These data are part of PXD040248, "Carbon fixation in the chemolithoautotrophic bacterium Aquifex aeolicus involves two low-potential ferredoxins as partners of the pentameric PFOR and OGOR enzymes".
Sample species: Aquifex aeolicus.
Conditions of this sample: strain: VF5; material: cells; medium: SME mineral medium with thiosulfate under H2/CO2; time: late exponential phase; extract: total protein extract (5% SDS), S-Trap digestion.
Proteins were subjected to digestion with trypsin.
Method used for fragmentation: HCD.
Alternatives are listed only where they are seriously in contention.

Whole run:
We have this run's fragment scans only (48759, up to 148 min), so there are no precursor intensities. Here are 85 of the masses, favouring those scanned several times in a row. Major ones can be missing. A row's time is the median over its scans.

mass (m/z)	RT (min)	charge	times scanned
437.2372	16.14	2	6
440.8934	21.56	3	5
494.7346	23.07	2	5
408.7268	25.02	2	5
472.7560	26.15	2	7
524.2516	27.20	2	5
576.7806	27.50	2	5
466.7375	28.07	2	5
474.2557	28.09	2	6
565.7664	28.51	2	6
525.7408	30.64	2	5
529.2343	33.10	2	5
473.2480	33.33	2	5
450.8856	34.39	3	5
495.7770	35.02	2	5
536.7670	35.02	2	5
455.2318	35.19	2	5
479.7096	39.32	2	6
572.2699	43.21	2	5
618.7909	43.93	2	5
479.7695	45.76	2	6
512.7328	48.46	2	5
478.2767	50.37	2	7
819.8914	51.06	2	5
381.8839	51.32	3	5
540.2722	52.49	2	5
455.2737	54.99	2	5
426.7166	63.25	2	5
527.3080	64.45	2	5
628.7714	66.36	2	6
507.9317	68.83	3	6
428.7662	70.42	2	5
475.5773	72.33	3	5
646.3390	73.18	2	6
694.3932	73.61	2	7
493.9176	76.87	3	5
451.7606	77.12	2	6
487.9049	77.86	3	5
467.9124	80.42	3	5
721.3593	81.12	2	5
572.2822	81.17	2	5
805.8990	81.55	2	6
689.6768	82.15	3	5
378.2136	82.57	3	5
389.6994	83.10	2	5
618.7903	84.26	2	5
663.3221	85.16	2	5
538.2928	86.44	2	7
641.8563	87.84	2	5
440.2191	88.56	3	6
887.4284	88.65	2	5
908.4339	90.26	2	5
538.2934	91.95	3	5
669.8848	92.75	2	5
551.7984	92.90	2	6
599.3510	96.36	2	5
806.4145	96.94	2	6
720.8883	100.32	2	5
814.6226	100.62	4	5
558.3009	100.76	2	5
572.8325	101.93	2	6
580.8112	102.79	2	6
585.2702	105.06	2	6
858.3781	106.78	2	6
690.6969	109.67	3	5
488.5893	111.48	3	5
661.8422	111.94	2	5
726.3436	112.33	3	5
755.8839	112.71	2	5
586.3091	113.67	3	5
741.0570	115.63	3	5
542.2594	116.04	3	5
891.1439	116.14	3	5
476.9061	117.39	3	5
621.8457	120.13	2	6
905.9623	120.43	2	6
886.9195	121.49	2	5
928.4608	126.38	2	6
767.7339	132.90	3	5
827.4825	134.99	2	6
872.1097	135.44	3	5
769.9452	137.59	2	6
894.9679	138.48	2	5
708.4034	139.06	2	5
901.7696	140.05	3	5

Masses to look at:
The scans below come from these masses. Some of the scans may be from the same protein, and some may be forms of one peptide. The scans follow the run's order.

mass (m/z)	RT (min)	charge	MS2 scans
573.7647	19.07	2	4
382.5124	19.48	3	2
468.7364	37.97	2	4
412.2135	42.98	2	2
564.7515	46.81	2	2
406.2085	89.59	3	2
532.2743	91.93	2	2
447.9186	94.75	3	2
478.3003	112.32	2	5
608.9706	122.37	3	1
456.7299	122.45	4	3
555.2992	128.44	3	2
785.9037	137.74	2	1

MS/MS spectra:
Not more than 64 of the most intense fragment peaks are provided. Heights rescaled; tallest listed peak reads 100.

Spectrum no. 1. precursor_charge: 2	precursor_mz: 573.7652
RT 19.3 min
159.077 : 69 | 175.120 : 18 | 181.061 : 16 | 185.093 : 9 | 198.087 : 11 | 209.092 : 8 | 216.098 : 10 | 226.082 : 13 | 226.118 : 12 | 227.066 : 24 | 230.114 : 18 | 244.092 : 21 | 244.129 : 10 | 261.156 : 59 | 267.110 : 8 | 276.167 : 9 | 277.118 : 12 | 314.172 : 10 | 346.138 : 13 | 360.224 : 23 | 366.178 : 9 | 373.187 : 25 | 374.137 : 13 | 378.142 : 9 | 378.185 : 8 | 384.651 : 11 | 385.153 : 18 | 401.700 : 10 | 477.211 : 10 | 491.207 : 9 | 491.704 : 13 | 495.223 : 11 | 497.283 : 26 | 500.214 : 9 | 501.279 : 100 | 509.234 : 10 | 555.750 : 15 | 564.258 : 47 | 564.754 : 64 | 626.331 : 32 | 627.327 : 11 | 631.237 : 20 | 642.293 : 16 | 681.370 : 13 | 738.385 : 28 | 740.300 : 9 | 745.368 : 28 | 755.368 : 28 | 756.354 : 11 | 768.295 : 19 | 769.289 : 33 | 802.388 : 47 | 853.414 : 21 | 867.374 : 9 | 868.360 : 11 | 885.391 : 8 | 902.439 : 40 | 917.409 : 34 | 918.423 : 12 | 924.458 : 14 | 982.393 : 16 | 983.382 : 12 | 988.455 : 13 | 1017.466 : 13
First choice: QDFEEHVNK isolated at M+1, probability 0.99
Protein: Sulfurtransferase (rhdA2, O67668)
Annotation: 216.098 -> a2, 226.082 -> b2-H2O, 227.066 -> b2-NH3, 244.092 -> b2, 244.129 -> y2-NH3, 261.156 -> y2, 267.110 -> EH internal, 277.118 -> FE internal, 360.224 -> y3, 366.178 -> EHV internal, 374.137 -> b3-NH3, 378.185 -> y6^2, 384.651 -> b6-H2O^2, 385.153 -> b6-H2O^2+i, 491.207 -> b8-H2O^2, 491.704 -> b8-NH3^2, 495.223 -> EEHV internal, 497.283 -> y4, 500.214 -> b8^2, 509.234 -> y8^2, 564.258 -> p-H2O^2, 564.754 -> p-NH3^2, 626.331 -> y5, 631.237 -> b5-H2O, 755.368 -> y6, 768.295 -> b6-H2O, 769.289 -> b6-NH3, 867.374 -> b7-H2O, 868.360 -> b7-NH3, 902.439 -> y7, 982.393 -> b8-NH3, 1017.466 -> y8

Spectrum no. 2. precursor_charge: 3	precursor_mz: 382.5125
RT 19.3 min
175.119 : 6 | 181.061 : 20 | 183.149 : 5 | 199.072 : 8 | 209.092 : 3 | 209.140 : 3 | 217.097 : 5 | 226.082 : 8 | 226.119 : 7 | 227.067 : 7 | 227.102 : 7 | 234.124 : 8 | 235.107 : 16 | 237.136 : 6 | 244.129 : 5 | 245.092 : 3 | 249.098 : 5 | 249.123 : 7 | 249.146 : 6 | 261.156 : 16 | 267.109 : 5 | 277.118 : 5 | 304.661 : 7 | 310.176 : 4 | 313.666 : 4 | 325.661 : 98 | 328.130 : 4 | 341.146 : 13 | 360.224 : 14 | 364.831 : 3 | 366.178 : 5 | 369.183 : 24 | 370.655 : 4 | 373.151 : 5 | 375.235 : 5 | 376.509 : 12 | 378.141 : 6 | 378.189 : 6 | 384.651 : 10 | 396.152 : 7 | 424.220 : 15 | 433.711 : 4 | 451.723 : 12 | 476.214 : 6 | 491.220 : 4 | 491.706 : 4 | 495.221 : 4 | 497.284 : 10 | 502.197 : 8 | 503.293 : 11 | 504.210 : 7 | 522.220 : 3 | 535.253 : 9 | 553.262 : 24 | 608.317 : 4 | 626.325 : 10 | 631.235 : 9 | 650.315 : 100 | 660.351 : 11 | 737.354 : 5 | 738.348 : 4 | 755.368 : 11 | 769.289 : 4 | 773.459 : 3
First choice: QDFEEHVNK, probability 0.99
Protein: Sulfurtransferase (rhdA2, O67668)
Annotation: 226.082 -> b2-H2O, 227.067 -> b2-NH3, 244.129 -> y2-NH3, 249.146 -> y4^2, 261.156 -> y2, 304.661 -> y5-H2O^2, 313.666 -> y5^2, 360.224 -> y3, 366.178 -> EHV internal, 369.183 -> y6-H2O^2, 373.151 -> b3-H2O, 376.509 -> p-H2O^3, 378.141 -> EEH-H2O internal, 378.189 -> y6^2, 384.651 -> b6-H2O^2, 396.152 -> EEH internal, 451.723 -> y7^2, 491.706 -> b8-NH3^2, 495.221 -> EEHV internal, 497.284 -> y4, 502.197 -> b4-H2O, 608.317 -> y5-H2O, 626.325 -> y5, 631.235 -> b5-H2O, 737.354 -> y6-H2O, 738.348 -> y6-NH3, 755.368 -> y6

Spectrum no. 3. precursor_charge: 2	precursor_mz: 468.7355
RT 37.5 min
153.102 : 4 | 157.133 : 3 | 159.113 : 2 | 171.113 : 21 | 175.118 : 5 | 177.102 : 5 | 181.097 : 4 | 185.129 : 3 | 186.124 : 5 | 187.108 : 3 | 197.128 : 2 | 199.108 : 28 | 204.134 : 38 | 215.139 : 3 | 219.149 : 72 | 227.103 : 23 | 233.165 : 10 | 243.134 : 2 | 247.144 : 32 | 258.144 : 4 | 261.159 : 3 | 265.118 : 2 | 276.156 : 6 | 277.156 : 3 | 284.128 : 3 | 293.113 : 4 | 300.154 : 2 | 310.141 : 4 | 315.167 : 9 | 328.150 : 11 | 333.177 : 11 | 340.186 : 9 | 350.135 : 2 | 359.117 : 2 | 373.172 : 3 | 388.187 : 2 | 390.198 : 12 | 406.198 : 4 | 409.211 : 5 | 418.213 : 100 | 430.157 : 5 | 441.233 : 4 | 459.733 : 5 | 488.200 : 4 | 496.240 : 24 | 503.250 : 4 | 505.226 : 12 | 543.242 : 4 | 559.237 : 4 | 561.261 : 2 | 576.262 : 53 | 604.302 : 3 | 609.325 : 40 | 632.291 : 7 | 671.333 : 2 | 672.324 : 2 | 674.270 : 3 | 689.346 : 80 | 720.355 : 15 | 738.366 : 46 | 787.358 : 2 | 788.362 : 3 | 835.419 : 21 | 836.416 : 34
First choice: TPELYEGK, probability 0.99
Protein: Sulfurtransferase (rhdA2, O67668)
Annotation: 171.113 -> a2, 181.097 -> b2-H2O, 186.124 -> y2-H2O, 187.108 -> y2-NH3, 199.108 -> b2, 204.134 -> y2, 215.139 -> EL-CO internal, 227.103 -> PE internal, 243.134 -> EL internal, 265.118 -> YE-CO internal, 277.156 -> LY internal, 293.113 -> YE internal, 300.154 -> a3, 310.141 -> b3-H2O, 315.167 -> y3-H2O, 328.150 -> b3, 333.177 -> y3, 340.186 -> PEL internal, 350.135 -> YEG internal, 388.187 -> ELY-H2O internal, 406.198 -> ELY internal, 409.211 -> y7-H2O^2, 418.213 -> y7^2, 441.233 -> b4, 459.733 -> p-H2O^2, 496.240 -> y4, 503.250 -> PELY internal, 604.302 -> b5, 609.325 -> y5, 632.291 -> PELYE internal, 720.355 -> y6-H2O, 738.366 -> y6, 835.419 -> y7
Apparently also in the isolation window: VFIADNEK (2+), giving 247.144 -> b2, 276.156 -> y2, 390.198 -> y3, 505.226 -> y4, 576.262 -> y5, 689.346 -> y6, 836.416 -> y7

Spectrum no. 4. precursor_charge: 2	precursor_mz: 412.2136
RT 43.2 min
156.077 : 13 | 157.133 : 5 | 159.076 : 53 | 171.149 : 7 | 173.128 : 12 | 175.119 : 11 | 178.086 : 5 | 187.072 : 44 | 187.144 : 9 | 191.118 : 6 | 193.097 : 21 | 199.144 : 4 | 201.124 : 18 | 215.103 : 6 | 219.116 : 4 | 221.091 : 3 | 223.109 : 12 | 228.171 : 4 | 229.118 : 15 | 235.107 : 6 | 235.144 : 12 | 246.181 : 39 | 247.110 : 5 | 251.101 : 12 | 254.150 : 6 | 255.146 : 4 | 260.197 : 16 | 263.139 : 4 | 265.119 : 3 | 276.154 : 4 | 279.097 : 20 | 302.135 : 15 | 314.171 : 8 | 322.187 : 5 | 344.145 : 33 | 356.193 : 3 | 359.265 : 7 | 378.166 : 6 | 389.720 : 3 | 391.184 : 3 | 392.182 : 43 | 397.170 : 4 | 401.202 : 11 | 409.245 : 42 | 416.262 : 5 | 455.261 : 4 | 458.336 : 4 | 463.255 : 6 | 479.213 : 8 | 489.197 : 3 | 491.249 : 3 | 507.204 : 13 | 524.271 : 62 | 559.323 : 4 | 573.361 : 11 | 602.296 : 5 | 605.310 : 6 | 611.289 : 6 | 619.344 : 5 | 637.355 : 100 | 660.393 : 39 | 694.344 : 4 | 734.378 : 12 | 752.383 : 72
First choice: ADLDYVK, probability 0.99
Protein: Sulfurtransferase (rhdA2, O67668)
Annotation: 159.076 -> a2, 187.072 -> b2, 201.124 -> DL-CO internal, 228.171 -> y2-H2O, 229.118 -> DL internal, 235.144 -> YV-CO internal, 246.181 -> y2, 251.101 -> DY-CO internal, 263.139 -> YV internal, 279.097 -> DY internal, 344.145 -> DLD internal, 378.166 -> DYV internal, 392.182 -> LDY internal, 397.170 -> b4-H2O, 409.245 -> y3, 491.249 -> LDYV internal, 524.271 -> y4, 619.344 -> y5-H2O, 637.355 -> y5, 734.378 -> y6-H2O, 752.383 -> y6

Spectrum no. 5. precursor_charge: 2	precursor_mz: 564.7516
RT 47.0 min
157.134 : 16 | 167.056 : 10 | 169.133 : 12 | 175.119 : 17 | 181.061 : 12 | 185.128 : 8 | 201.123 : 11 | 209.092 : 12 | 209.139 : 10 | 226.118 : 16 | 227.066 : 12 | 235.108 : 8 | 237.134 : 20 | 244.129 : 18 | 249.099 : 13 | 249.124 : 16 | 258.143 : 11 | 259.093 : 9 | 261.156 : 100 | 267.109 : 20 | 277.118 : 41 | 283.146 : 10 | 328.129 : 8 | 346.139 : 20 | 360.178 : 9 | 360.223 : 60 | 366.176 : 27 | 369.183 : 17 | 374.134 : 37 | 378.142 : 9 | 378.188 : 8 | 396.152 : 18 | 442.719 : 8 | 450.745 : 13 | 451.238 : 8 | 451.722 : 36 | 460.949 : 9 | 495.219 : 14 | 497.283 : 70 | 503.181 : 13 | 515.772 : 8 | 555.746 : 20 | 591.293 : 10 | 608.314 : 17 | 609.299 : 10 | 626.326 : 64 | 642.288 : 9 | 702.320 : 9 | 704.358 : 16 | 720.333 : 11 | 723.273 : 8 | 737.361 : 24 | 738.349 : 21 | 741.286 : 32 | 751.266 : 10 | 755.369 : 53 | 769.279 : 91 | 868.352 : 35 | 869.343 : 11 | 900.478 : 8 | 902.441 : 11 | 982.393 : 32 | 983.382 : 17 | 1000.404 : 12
Against scan 2, the neutral mass is about 17.03 Da lighter. The peaks in common include scan 2's y2, y3, y4, y5, y6, y6^2 and y7^2.
First choice: (-17.03)-QDFEEHVNK, probability 0.99
Protein: Sulfurtransferase (rhdA2, O67668)
Annotation: 209.139 -> HV-CO internal, 227.066 -> b2, 237.134 -> HV internal, 244.129 -> y2-NH3, 249.099 -> EH-H2O internal, 249.124 -> FE-CO internal, 259.093 -> EE internal, 261.156 -> y2, 267.109 -> EH internal, 277.118 -> FE internal, 346.139 -> a3, 360.223 -> y3, 366.176 -> EHV internal, 369.183 -> y6-H2O^2, 374.134 -> b3, 378.142 -> EEH-H2O internal, 378.188 -> y6^2, 396.152 -> EEH internal, 442.719 -> y7-H2O^2, 451.722 -> y7^2, 495.219 -> EEHV internal, 497.283 -> y4, 503.181 -> b4, 555.746 -> p-H2O^2, 608.314 -> y5-H2O, 609.299 -> y5-NH3, 626.326 -> y5, 737.361 -> y6-H2O, 741.286 -> a6, 751.266 -> b6-H2O, 755.369 -> y6, 769.279 -> b6, 868.352 -> b7, 902.441 -> y7, 982.393 -> b8

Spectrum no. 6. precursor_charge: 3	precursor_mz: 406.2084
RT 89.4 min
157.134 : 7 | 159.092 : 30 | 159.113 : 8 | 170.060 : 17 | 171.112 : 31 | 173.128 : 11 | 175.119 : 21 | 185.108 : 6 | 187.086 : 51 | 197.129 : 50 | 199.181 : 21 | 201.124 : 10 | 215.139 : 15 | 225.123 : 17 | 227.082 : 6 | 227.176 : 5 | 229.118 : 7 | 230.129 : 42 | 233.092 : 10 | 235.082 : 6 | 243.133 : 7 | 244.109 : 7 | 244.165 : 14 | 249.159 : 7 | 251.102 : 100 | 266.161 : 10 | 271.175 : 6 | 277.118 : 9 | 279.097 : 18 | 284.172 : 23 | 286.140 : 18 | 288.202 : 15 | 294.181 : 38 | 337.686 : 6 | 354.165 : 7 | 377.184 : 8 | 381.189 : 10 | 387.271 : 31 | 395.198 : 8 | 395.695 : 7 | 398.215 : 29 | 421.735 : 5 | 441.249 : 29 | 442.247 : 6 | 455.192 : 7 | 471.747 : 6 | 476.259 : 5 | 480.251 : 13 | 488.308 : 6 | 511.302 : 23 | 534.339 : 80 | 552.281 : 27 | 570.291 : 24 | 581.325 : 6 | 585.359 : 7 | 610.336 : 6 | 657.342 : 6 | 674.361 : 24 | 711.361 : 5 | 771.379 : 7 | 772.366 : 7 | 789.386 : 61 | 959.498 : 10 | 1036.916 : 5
First choice: AWGLDYINHK, probability 0.99
Protein: Sulfurtransferase (rhdA2, O67668)
Annotation: 159.092 -> W immonium, 230.129 -> a2, 266.161 -> y2-H2O, 284.172 -> y2, 286.140 -> GLD internal, 337.686 -> y5^2, 381.189 -> y3-NH3, 395.198 -> y6^2, 398.215 -> y3, 480.251 -> y8^2, 511.302 -> y4, 657.342 -> y5-NH3, 674.361 -> y5, 771.379 -> y6-H2O, 772.366 -> y6-NH3, 789.386 -> y6, 959.498 -> y8

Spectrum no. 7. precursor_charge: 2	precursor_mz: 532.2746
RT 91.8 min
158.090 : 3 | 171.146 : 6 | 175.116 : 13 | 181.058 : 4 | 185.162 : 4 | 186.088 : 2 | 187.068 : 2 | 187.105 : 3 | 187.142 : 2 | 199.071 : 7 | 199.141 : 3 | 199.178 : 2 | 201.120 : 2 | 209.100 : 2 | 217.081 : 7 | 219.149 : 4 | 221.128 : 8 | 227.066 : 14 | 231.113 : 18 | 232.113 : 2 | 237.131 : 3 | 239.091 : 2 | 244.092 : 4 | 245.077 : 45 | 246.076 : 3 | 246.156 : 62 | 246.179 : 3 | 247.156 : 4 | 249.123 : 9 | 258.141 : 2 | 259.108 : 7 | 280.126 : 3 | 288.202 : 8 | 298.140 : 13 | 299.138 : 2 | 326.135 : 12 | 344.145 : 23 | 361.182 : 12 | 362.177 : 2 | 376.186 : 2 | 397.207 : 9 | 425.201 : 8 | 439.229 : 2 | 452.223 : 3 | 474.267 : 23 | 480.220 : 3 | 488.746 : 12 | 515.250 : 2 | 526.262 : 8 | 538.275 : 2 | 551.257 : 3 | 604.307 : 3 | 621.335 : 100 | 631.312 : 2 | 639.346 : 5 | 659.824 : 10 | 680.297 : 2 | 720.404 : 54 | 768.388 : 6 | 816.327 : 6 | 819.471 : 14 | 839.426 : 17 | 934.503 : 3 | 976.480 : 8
First choice: EDVVFLDAR, probability 0.99
Protein: Sulfurtransferase (rhdA2, O67668)
Annotation: 158.090 -> y1-NH3, 217.081 -> a2, 227.066 -> b2-H2O, 245.077 -> b2, 246.156 -> y2, 326.135 -> b3-H2O, 344.145 -> b3, 361.182 -> y3, 376.186 -> FLD internal, 425.201 -> b4-H2O, 474.267 -> y4, 604.307 -> y5-NH3, 621.335 -> y5, 720.404 -> y6, 819.471 -> y7, 934.503 -> y8
Apparently also in the isolation window: EFGGEVHAEISYTR (3+), giving 439.229 -> y3, 526.262 -> y4, 639.346 -> y5, 768.388 -> y6, 839.426 -> y7, 976.480 -> y8

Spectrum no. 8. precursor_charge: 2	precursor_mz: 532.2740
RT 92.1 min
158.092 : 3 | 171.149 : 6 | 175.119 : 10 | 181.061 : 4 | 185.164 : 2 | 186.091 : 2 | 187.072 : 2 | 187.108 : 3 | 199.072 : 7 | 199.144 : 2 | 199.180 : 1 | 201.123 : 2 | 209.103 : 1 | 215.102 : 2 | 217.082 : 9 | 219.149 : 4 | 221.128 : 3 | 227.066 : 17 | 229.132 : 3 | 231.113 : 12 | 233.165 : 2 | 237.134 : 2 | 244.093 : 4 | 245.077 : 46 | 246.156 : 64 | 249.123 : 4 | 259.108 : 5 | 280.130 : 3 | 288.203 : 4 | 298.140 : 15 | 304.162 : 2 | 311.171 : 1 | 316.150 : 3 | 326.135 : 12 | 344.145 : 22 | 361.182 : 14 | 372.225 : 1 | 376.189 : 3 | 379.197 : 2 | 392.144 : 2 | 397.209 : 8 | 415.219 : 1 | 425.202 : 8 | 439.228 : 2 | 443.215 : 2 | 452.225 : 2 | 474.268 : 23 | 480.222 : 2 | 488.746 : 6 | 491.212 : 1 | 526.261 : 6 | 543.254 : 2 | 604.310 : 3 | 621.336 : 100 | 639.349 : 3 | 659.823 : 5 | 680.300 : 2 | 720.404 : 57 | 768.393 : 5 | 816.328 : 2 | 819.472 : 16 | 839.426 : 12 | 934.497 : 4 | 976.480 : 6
Same precursor as scan 7 and at about the same time. Shared peaks include scan 7's b3, y2, y3, y4, y5, y6, y7 and y8.
First choice: EDVVFLDAR, probability 0.99
Protein: Sulfurtransferase (rhdA2, O67668)
Annotation: 158.092 -> y1-NH3, 171.149 -> VV-CO internal, 175.119 -> y1, 187.072 -> DA internal, 187.108 -> DV-CO internal, 199.144 -> VV internal, 215.102 -> DV internal, 217.082 -> a2, 227.066 -> b2-H2O, 229.132 -> y2-NH3, 245.077 -> b2, 246.156 -> y2, 311.171 -> y5^2, 316.150 -> a3, 326.135 -> b3-H2O, 344.145 -> b3, 361.182 -> y3, 376.189 -> FLD internal, 415.219 -> a4, 425.202 -> b4-H2O, 443.215 -> b4, 474.268 -> y4, 604.310 -> y5-NH3, 621.336 -> y5, 720.404 -> y6, 819.472 -> y7, 934.497 -> y8

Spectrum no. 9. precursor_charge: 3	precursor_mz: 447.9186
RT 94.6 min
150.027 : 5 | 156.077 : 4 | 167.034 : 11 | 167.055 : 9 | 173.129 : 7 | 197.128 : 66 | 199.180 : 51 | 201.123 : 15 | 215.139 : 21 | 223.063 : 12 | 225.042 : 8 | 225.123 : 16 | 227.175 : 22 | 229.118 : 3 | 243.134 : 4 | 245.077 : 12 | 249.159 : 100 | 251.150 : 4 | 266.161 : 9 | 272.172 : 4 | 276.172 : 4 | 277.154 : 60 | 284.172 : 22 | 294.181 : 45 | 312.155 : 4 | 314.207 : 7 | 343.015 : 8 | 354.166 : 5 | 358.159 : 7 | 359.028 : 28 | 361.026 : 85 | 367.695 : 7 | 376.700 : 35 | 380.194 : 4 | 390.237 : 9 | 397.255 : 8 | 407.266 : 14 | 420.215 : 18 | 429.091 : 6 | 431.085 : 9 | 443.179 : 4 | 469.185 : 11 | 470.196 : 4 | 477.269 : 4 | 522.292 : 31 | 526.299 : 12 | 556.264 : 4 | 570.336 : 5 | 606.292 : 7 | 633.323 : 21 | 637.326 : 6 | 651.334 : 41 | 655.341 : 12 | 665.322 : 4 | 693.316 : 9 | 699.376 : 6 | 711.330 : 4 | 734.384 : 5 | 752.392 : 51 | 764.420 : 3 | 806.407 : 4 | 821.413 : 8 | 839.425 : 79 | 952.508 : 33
First choice: IYLISPEELHK, probability 0.99
Protein: Sulfurtransferase (rhdA2, O67668)
Annotation: 173.129 -> IS-CO internal, 199.180 -> LI-CO internal, 201.123 -> IS internal, 227.175 -> LI internal, 249.159 -> a2, 251.150 -> LH internal, 266.161 -> y2-H2O, 277.154 -> b2, 284.172 -> y2, 314.207 -> LIS internal, 367.695 -> y6-H2O^2, 376.700 -> y6^2, 380.194 -> ELH internal, 390.237 -> b3, 397.255 -> y3, 420.215 -> y7^2, 443.179 -> SPEE internal, 477.269 -> YLIS internal, 526.299 -> y4, 606.292 -> PEELH internal, 637.326 -> y5-H2O, 655.341 -> y5, 734.384 -> y6-H2O, 752.392 -> y6, 821.413 -> y7-H2O, 839.425 -> y7, 952.508 -> y8
Apparently also in the isolation window: ELEDIFK (2+), giving 243.134 -> b2, 294.181 -> y2, 407.266 -> y3, 522.292 -> y4, 651.334 -> y5, 764.420 -> y6

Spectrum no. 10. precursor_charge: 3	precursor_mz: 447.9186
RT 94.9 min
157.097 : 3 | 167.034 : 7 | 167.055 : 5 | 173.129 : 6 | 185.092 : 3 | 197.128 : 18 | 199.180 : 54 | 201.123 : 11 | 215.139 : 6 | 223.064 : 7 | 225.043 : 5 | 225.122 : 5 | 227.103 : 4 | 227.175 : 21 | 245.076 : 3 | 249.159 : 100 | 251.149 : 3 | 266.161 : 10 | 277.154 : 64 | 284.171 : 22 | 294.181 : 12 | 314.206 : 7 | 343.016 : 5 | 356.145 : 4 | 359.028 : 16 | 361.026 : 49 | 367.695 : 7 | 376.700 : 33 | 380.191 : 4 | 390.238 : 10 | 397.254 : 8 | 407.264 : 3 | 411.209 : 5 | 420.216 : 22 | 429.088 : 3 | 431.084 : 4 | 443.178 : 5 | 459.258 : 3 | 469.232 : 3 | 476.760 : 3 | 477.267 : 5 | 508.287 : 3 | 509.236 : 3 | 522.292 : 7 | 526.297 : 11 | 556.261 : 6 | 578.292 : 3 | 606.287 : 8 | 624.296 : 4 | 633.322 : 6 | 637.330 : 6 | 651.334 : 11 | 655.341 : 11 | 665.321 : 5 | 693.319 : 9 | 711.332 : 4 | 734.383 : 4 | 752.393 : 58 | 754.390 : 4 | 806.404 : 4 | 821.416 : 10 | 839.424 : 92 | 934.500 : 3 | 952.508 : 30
Same precursor as scan 9 and at about the same time. Recurring here: that scan's y3, y4, y5, y6, y6^2, y7, y7^2 and y8.
First choice: IYLISPEELHK, probability 0.99
Protein: Sulfurtransferase (rhdA2, O67668)
Annotation: 157.097 -> SP-CO internal, 173.129 -> IS-CO internal, 185.092 -> SP internal, 199.180 -> LI-CO internal, 201.123 -> IS internal, 227.103 -> PE internal, 227.175 -> LI internal, 249.159 -> a2, 251.149 -> LH internal, 266.161 -> y2-H2O, 277.154 -> b2, 284.171 -> y2, 314.206 -> LIS internal, 356.145 -> PEE internal, 367.695 -> y6-H2O^2, 376.700 -> y6^2, 380.191 -> ELH internal, 390.238 -> b3, 397.254 -> y3, 411.209 -> y7-H2O^2, 420.216 -> y7^2, 443.178 -> SPEE internal, 469.232 -> PEEL internal, 476.760 -> y8^2, 477.267 -> YLIS internal, 508.287 -> y4-H2O, 509.236 -> EELH internal, 526.297 -> y4, 606.287 -> PEELH internal, 637.330 -> y5-H2O, 655.341 -> y5, 734.383 -> y6-H2O, 752.393 -> y6, 821.416 -> y7-H2O, 839.424 -> y7, 934.500 -> y8-H2O, 952.508 -> y8

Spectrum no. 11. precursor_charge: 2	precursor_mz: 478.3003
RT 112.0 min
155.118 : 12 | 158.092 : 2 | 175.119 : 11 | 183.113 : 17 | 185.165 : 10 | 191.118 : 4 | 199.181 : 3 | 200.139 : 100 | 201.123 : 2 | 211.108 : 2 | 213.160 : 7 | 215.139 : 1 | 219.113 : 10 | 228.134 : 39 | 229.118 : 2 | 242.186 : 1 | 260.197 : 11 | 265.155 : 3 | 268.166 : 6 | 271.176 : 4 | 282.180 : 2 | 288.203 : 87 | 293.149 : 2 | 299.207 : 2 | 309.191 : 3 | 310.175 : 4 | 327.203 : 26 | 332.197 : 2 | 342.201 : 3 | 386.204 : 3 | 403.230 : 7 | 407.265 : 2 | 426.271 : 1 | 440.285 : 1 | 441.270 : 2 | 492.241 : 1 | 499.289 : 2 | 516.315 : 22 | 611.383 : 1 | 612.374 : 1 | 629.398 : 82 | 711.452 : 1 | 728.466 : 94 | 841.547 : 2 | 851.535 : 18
First choice: NLVIIDLR, probability 0.99
Protein: Sulfurtransferase (rhdA2, O67668)
Annotation: 158.092 -> y1-NH3, 175.119 -> y1, 185.165 -> LV-CO internal, 200.139 -> a2, 201.123 -> ID-CO internal, 211.108 -> b2-NH3, 213.160 -> LV internal, 228.134 -> b2, 229.118 -> ID internal, 271.176 -> y2-NH3, 288.203 -> y2, 299.207 -> a3, 309.191 -> b3-H2O, 310.175 -> b3-NH3, 327.203 -> b3, 342.201 -> IID internal, 386.204 -> y3-NH3, 403.230 -> y3, 440.285 -> b4, 441.270 -> VIID internal, 499.289 -> y4-NH3, 516.315 -> y4, 611.383 -> y5-H2O, 612.374 -> y5-NH3, 629.398 -> y5, 728.466 -> y6, 841.547 -> y7

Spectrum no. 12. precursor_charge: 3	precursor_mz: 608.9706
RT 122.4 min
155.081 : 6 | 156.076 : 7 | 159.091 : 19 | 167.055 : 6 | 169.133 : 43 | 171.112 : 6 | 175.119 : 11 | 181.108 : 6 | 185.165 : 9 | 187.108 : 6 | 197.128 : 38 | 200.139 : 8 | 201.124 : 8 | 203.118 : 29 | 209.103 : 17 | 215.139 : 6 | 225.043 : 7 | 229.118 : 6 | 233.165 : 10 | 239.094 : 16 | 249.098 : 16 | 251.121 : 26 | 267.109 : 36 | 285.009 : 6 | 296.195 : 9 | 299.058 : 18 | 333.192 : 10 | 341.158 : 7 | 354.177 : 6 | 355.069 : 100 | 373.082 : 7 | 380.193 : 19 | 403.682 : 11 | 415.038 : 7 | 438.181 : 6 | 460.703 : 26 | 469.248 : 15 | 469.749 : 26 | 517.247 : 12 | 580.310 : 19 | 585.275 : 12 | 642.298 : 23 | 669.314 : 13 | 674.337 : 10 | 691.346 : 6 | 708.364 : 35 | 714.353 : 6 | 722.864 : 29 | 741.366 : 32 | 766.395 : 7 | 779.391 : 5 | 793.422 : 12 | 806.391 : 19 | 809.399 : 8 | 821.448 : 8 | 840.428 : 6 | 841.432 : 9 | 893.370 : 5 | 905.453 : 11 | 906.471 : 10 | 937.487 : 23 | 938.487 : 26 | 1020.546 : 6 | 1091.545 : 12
First choice: EHIPGAQWVHFEAFR isolated at M+1, probability 0.99
Protein: Sulfurtransferase (rhdA2, O67668)
Annotation: 159.091 -> W immonium, 175.119 -> y1, 249.098 -> b2-H2O, 267.109 -> b2, 380.193 -> b3, 674.337 -> y11^2, 714.353 -> y12-NH3^2, 722.864 -> y12^2, 779.391 -> y13^2, 806.391 -> y6, 905.453 -> y7, 1091.545 -> y8

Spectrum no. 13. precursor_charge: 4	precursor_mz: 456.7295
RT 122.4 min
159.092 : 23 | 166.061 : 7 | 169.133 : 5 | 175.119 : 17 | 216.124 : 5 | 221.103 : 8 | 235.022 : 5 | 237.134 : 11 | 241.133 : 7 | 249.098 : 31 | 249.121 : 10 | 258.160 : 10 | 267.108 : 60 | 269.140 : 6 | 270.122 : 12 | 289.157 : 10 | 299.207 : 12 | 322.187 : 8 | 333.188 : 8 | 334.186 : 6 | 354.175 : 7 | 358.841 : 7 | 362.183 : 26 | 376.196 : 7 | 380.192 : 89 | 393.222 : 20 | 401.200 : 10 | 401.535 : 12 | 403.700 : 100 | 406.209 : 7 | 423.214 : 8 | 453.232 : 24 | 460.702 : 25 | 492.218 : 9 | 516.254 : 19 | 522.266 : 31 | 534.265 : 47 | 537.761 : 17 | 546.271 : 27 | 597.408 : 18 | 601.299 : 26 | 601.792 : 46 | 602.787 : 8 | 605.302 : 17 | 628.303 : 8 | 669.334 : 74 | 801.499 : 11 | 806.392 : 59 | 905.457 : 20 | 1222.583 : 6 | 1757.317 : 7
First choice: EHIPGAQWVHFEAFR, probability 0.99
Protein: Sulfurtransferase (rhdA2, O67668)
Annotation: 159.092 -> W immonium, 175.119 -> y1, 237.134 -> VH internal, 249.098 -> b2-H2O, 267.108 -> b2, 322.187 -> y2, 354.175 -> PGAQ internal, 362.183 -> b3-H2O, 376.196 -> y3-NH3, 380.192 -> b3, 393.222 -> y3, 403.700 -> y6^2, 423.214 -> WVH internal, 453.232 -> y7^2, 516.254 -> b5-H2O, 522.266 -> y4, 534.265 -> b5, 537.761 -> y8-NH3^2, 546.271 -> y8^2, 601.299 -> y9-H2O^2, 601.792 -> y9-NH3^2, 605.302 -> b6, 669.334 -> y5, 806.392 -> y6, 905.457 -> y7

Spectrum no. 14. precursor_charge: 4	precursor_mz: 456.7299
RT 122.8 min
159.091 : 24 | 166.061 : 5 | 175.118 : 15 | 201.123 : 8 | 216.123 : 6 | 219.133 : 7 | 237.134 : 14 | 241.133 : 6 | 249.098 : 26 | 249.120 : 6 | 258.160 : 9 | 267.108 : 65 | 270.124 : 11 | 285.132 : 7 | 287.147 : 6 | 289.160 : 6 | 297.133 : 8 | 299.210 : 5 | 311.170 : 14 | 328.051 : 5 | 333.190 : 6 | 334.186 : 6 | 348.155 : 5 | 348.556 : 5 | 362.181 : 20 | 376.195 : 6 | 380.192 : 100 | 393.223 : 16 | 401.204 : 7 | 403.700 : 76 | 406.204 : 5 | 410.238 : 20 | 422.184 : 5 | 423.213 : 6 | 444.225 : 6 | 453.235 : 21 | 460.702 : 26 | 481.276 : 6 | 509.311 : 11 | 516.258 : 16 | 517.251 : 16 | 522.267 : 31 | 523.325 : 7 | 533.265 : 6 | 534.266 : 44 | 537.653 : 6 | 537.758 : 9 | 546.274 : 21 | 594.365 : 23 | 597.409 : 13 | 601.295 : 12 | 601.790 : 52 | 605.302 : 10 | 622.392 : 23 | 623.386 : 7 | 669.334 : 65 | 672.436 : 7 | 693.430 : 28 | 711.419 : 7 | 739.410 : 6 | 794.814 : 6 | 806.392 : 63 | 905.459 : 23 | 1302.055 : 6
Same precursor as scan 13 and at about the same time. The peaks in common include scan 13's y3, y4, y5, y6, y6^2, y7, y7^2 and y8^2.
First choice: EHIPGAQWVHFEAFR, probability 0.99
Protein: Sulfurtransferase (rhdA2, O67668)
Annotation: 159.091 -> W immonium, 175.118 -> y1, 237.134 -> VH internal, 249.098 -> b2-H2O, 267.108 -> b2, 285.132 -> HF internal, 348.155 -> FEA internal, 362.181 -> b3-H2O, 376.195 -> y3-NH3, 380.192 -> b3, 393.223 -> y3, 403.700 -> y6^2, 423.213 -> WVH internal, 444.225 -> y7-H2O^2, 453.235 -> y7^2, 516.258 -> b5-H2O, 522.267 -> y4, 534.266 -> b5, 537.758 -> y8-NH3^2, 546.274 -> y8^2, 601.295 -> y9-H2O^2, 601.790 -> y9-NH3^2, 605.302 -> b6, 669.334 -> y5, 806.392 -> y6, 905.459 -> y7

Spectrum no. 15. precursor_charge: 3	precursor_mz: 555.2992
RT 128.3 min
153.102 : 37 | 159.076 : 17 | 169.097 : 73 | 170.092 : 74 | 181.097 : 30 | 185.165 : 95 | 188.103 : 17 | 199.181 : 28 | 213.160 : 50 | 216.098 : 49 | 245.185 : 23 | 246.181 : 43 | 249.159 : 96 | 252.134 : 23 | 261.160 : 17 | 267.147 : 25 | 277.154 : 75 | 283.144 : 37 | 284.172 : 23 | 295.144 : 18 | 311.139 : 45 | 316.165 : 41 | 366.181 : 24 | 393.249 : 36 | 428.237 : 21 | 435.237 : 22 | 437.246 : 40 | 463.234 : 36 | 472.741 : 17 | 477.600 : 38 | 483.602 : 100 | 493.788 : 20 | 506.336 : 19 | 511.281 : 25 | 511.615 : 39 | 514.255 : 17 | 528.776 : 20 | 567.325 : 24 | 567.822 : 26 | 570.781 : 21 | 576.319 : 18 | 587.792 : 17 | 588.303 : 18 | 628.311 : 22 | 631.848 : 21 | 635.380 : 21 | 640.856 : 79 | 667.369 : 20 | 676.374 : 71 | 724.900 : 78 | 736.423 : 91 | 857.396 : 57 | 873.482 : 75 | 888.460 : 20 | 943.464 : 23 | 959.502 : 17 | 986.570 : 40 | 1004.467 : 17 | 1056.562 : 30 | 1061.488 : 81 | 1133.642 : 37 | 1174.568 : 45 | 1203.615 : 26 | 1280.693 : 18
First choice: GGTPAFFLHTEIFVK, probability 0.99
Protein: Sulfurtransferase (rhdA2, O67668)
Annotation: 188.103 -> a3, 216.098 -> b3, 246.181 -> y2, 295.144 -> b4-H2O, 316.165 -> PAF internal, 366.181 -> b5-H2O, 393.249 -> y3, 428.237 -> y7-H2O^2, 437.246 -> y7^2, 463.234 -> PAFF internal, 483.602 -> y12^3, 493.788 -> y8^2, 506.336 -> y4, 567.325 -> y9^2, 567.822 -> y9^2+i, 570.781 -> b11-H2O^2, 576.319 -> PAFFL internal, 631.848 -> y10-H2O^2, 635.380 -> y5, 640.856 -> y10^2, 667.369 -> y11-H2O^2, 676.374 -> y11^2, 724.900 -> y12^2, 736.423 -> y6, 873.482 -> y7, 986.570 -> y8, 1133.642 -> y9, 1280.693 -> y10
Apparently also in the isolation window: VLYLLGFSEEDIHK (3+), giving 213.160 -> b2, 284.172 -> y2, 857.396 -> y7, 1004.467 -> y8, 1061.488 -> y9, 1174.568 -> y10

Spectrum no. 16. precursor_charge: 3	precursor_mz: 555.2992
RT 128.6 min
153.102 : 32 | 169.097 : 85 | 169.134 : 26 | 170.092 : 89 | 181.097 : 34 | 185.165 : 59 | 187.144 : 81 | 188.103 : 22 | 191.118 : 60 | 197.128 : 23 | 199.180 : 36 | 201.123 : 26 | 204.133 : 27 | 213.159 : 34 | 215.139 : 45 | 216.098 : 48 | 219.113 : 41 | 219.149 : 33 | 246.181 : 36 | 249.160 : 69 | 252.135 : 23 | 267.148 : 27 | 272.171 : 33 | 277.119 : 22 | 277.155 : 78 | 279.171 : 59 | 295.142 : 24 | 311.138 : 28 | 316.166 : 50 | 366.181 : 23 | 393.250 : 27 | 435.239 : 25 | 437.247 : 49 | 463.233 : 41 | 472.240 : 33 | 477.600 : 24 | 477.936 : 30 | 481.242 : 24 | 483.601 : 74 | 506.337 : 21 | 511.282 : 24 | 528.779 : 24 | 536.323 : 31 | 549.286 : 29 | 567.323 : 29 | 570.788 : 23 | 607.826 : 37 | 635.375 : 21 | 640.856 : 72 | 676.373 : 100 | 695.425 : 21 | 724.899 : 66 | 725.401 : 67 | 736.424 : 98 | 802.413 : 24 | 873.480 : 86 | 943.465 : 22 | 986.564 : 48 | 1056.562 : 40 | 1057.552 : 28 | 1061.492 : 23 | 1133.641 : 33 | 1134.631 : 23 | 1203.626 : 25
Same precursor as scan 15 and at about the same time. The peaks in common include scan 15's y7^2, y8, y9, y9^2, y10^2, y11^2, y12^2 and y12^3.
First choice: GGTPAFFLHTEIFVK, probability 0.99
Protein: Sulfurtransferase (rhdA2, O67668)
Annotation: 188.103 -> a3, 197.128 -> y3^2, 216.098 -> b3, 246.181 -> y2, 295.142 -> b4-H2O, 316.166 -> PAF internal, 366.181 -> b5-H2O, 393.250 -> y3, 437.247 -> y7^2, 463.233 -> PAFF internal, 481.242 -> LHTE internal, 483.601 -> y12^3, 506.337 -> y4, 549.286 -> p-H2O^3, 567.323 -> y9^2, 635.375 -> y5, 640.856 -> y10^2, 676.373 -> y11^2, 724.899 -> y12^2, 725.401 -> y12^2+i, 736.424 -> y6, 873.480 -> y7, 986.564 -> y8, 1133.641 -> y9

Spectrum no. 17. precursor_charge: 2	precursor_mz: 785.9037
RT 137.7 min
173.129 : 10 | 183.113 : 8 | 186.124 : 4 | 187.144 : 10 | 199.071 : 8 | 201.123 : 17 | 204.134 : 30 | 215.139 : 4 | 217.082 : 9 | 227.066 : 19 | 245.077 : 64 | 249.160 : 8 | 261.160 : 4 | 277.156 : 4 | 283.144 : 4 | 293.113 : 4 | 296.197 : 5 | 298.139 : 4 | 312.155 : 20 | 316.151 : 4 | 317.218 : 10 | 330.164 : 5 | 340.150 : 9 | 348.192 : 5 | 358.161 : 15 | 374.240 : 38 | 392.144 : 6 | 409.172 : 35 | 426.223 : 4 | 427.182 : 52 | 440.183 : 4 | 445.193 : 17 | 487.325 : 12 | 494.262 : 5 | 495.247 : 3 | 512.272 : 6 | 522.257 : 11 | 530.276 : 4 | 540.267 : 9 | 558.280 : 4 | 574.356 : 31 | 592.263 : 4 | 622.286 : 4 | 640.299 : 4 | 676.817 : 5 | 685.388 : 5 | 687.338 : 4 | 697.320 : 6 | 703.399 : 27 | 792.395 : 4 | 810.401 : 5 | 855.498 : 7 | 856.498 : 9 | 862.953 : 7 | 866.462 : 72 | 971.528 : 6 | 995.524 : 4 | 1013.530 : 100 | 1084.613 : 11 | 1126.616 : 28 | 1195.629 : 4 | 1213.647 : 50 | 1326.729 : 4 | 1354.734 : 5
First choice: EDISLFYESLGIGK, probability 0.99
Protein: Sulfurtransferase (rhdA2, O67668)
Annotation: 173.129 -> IS-CO internal, 183.113 -> IS-H2O internal, 186.124 -> y2-H2O, 201.123 -> IS internal, 204.134 -> y2, 217.082 -> a2, 227.066 -> b2-H2O, 245.077 -> b2, 261.160 -> LF internal, 293.113 -> YE internal, 298.139 -> DIS-H2O internal, 316.151 -> DIS internal, 317.218 -> y3, 330.164 -> a3, 340.150 -> b3-H2O, 348.192 -> SLF internal, 358.161 -> b3, 374.240 -> y4, 427.182 -> b4-H2O, 440.183 -> FYE internal, 445.193 -> b4, 487.325 -> y5, 540.267 -> b5-H2O, 558.280 -> b5, 574.356 -> y6, 685.388 -> y7-H2O, 687.338 -> b6-H2O, 703.399 -> y7, 866.462 -> y8, 995.524 -> y9-H2O, 1013.530 -> y9, 1126.616 -> y10, 1195.629 -> y11-H2O, 1213.647 -> y11, 1326.729 -> y12

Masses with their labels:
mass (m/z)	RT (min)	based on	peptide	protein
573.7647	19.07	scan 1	QDFEEHVNK isolated at M+1	rhdA2
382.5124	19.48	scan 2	QDFEEHVNK	rhdA2
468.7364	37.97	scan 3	TPELYEGK	rhdA2
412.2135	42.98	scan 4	ADLDYVK	rhdA2
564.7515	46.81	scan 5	(-17.03)-QDFEEHVNK	rhdA2
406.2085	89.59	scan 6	AWGLDYINHK	rhdA2
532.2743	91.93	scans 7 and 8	EDVVFLDAR	rhdA2
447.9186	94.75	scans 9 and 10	IYLISPEELHK	rhdA2
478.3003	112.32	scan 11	NLVIIDLR	rhdA2
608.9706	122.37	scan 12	EHIPGAQWVHFEAFR isolated at M+1	rhdA2
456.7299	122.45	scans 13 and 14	EHIPGAQWVHFEAFR	rhdA2
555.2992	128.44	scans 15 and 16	GGTPAFFLHTEIFVK	rhdA2
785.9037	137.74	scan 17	EDISLFYESLGIGK	rhdA2

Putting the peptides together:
- Scans 1, 2, 3, 4, 5, 6, 7, 8, 9, 10, 11, 12, 13, 14, 15, 16 and 17: 10 peptides of Sulfurtransferase (rhdA2, O67668). These scans cover residues 18-28, 35-42, 51-65, 69-83, 111-120, 162-168, 174-190, 210-218 and 230-243 of its 293 residues.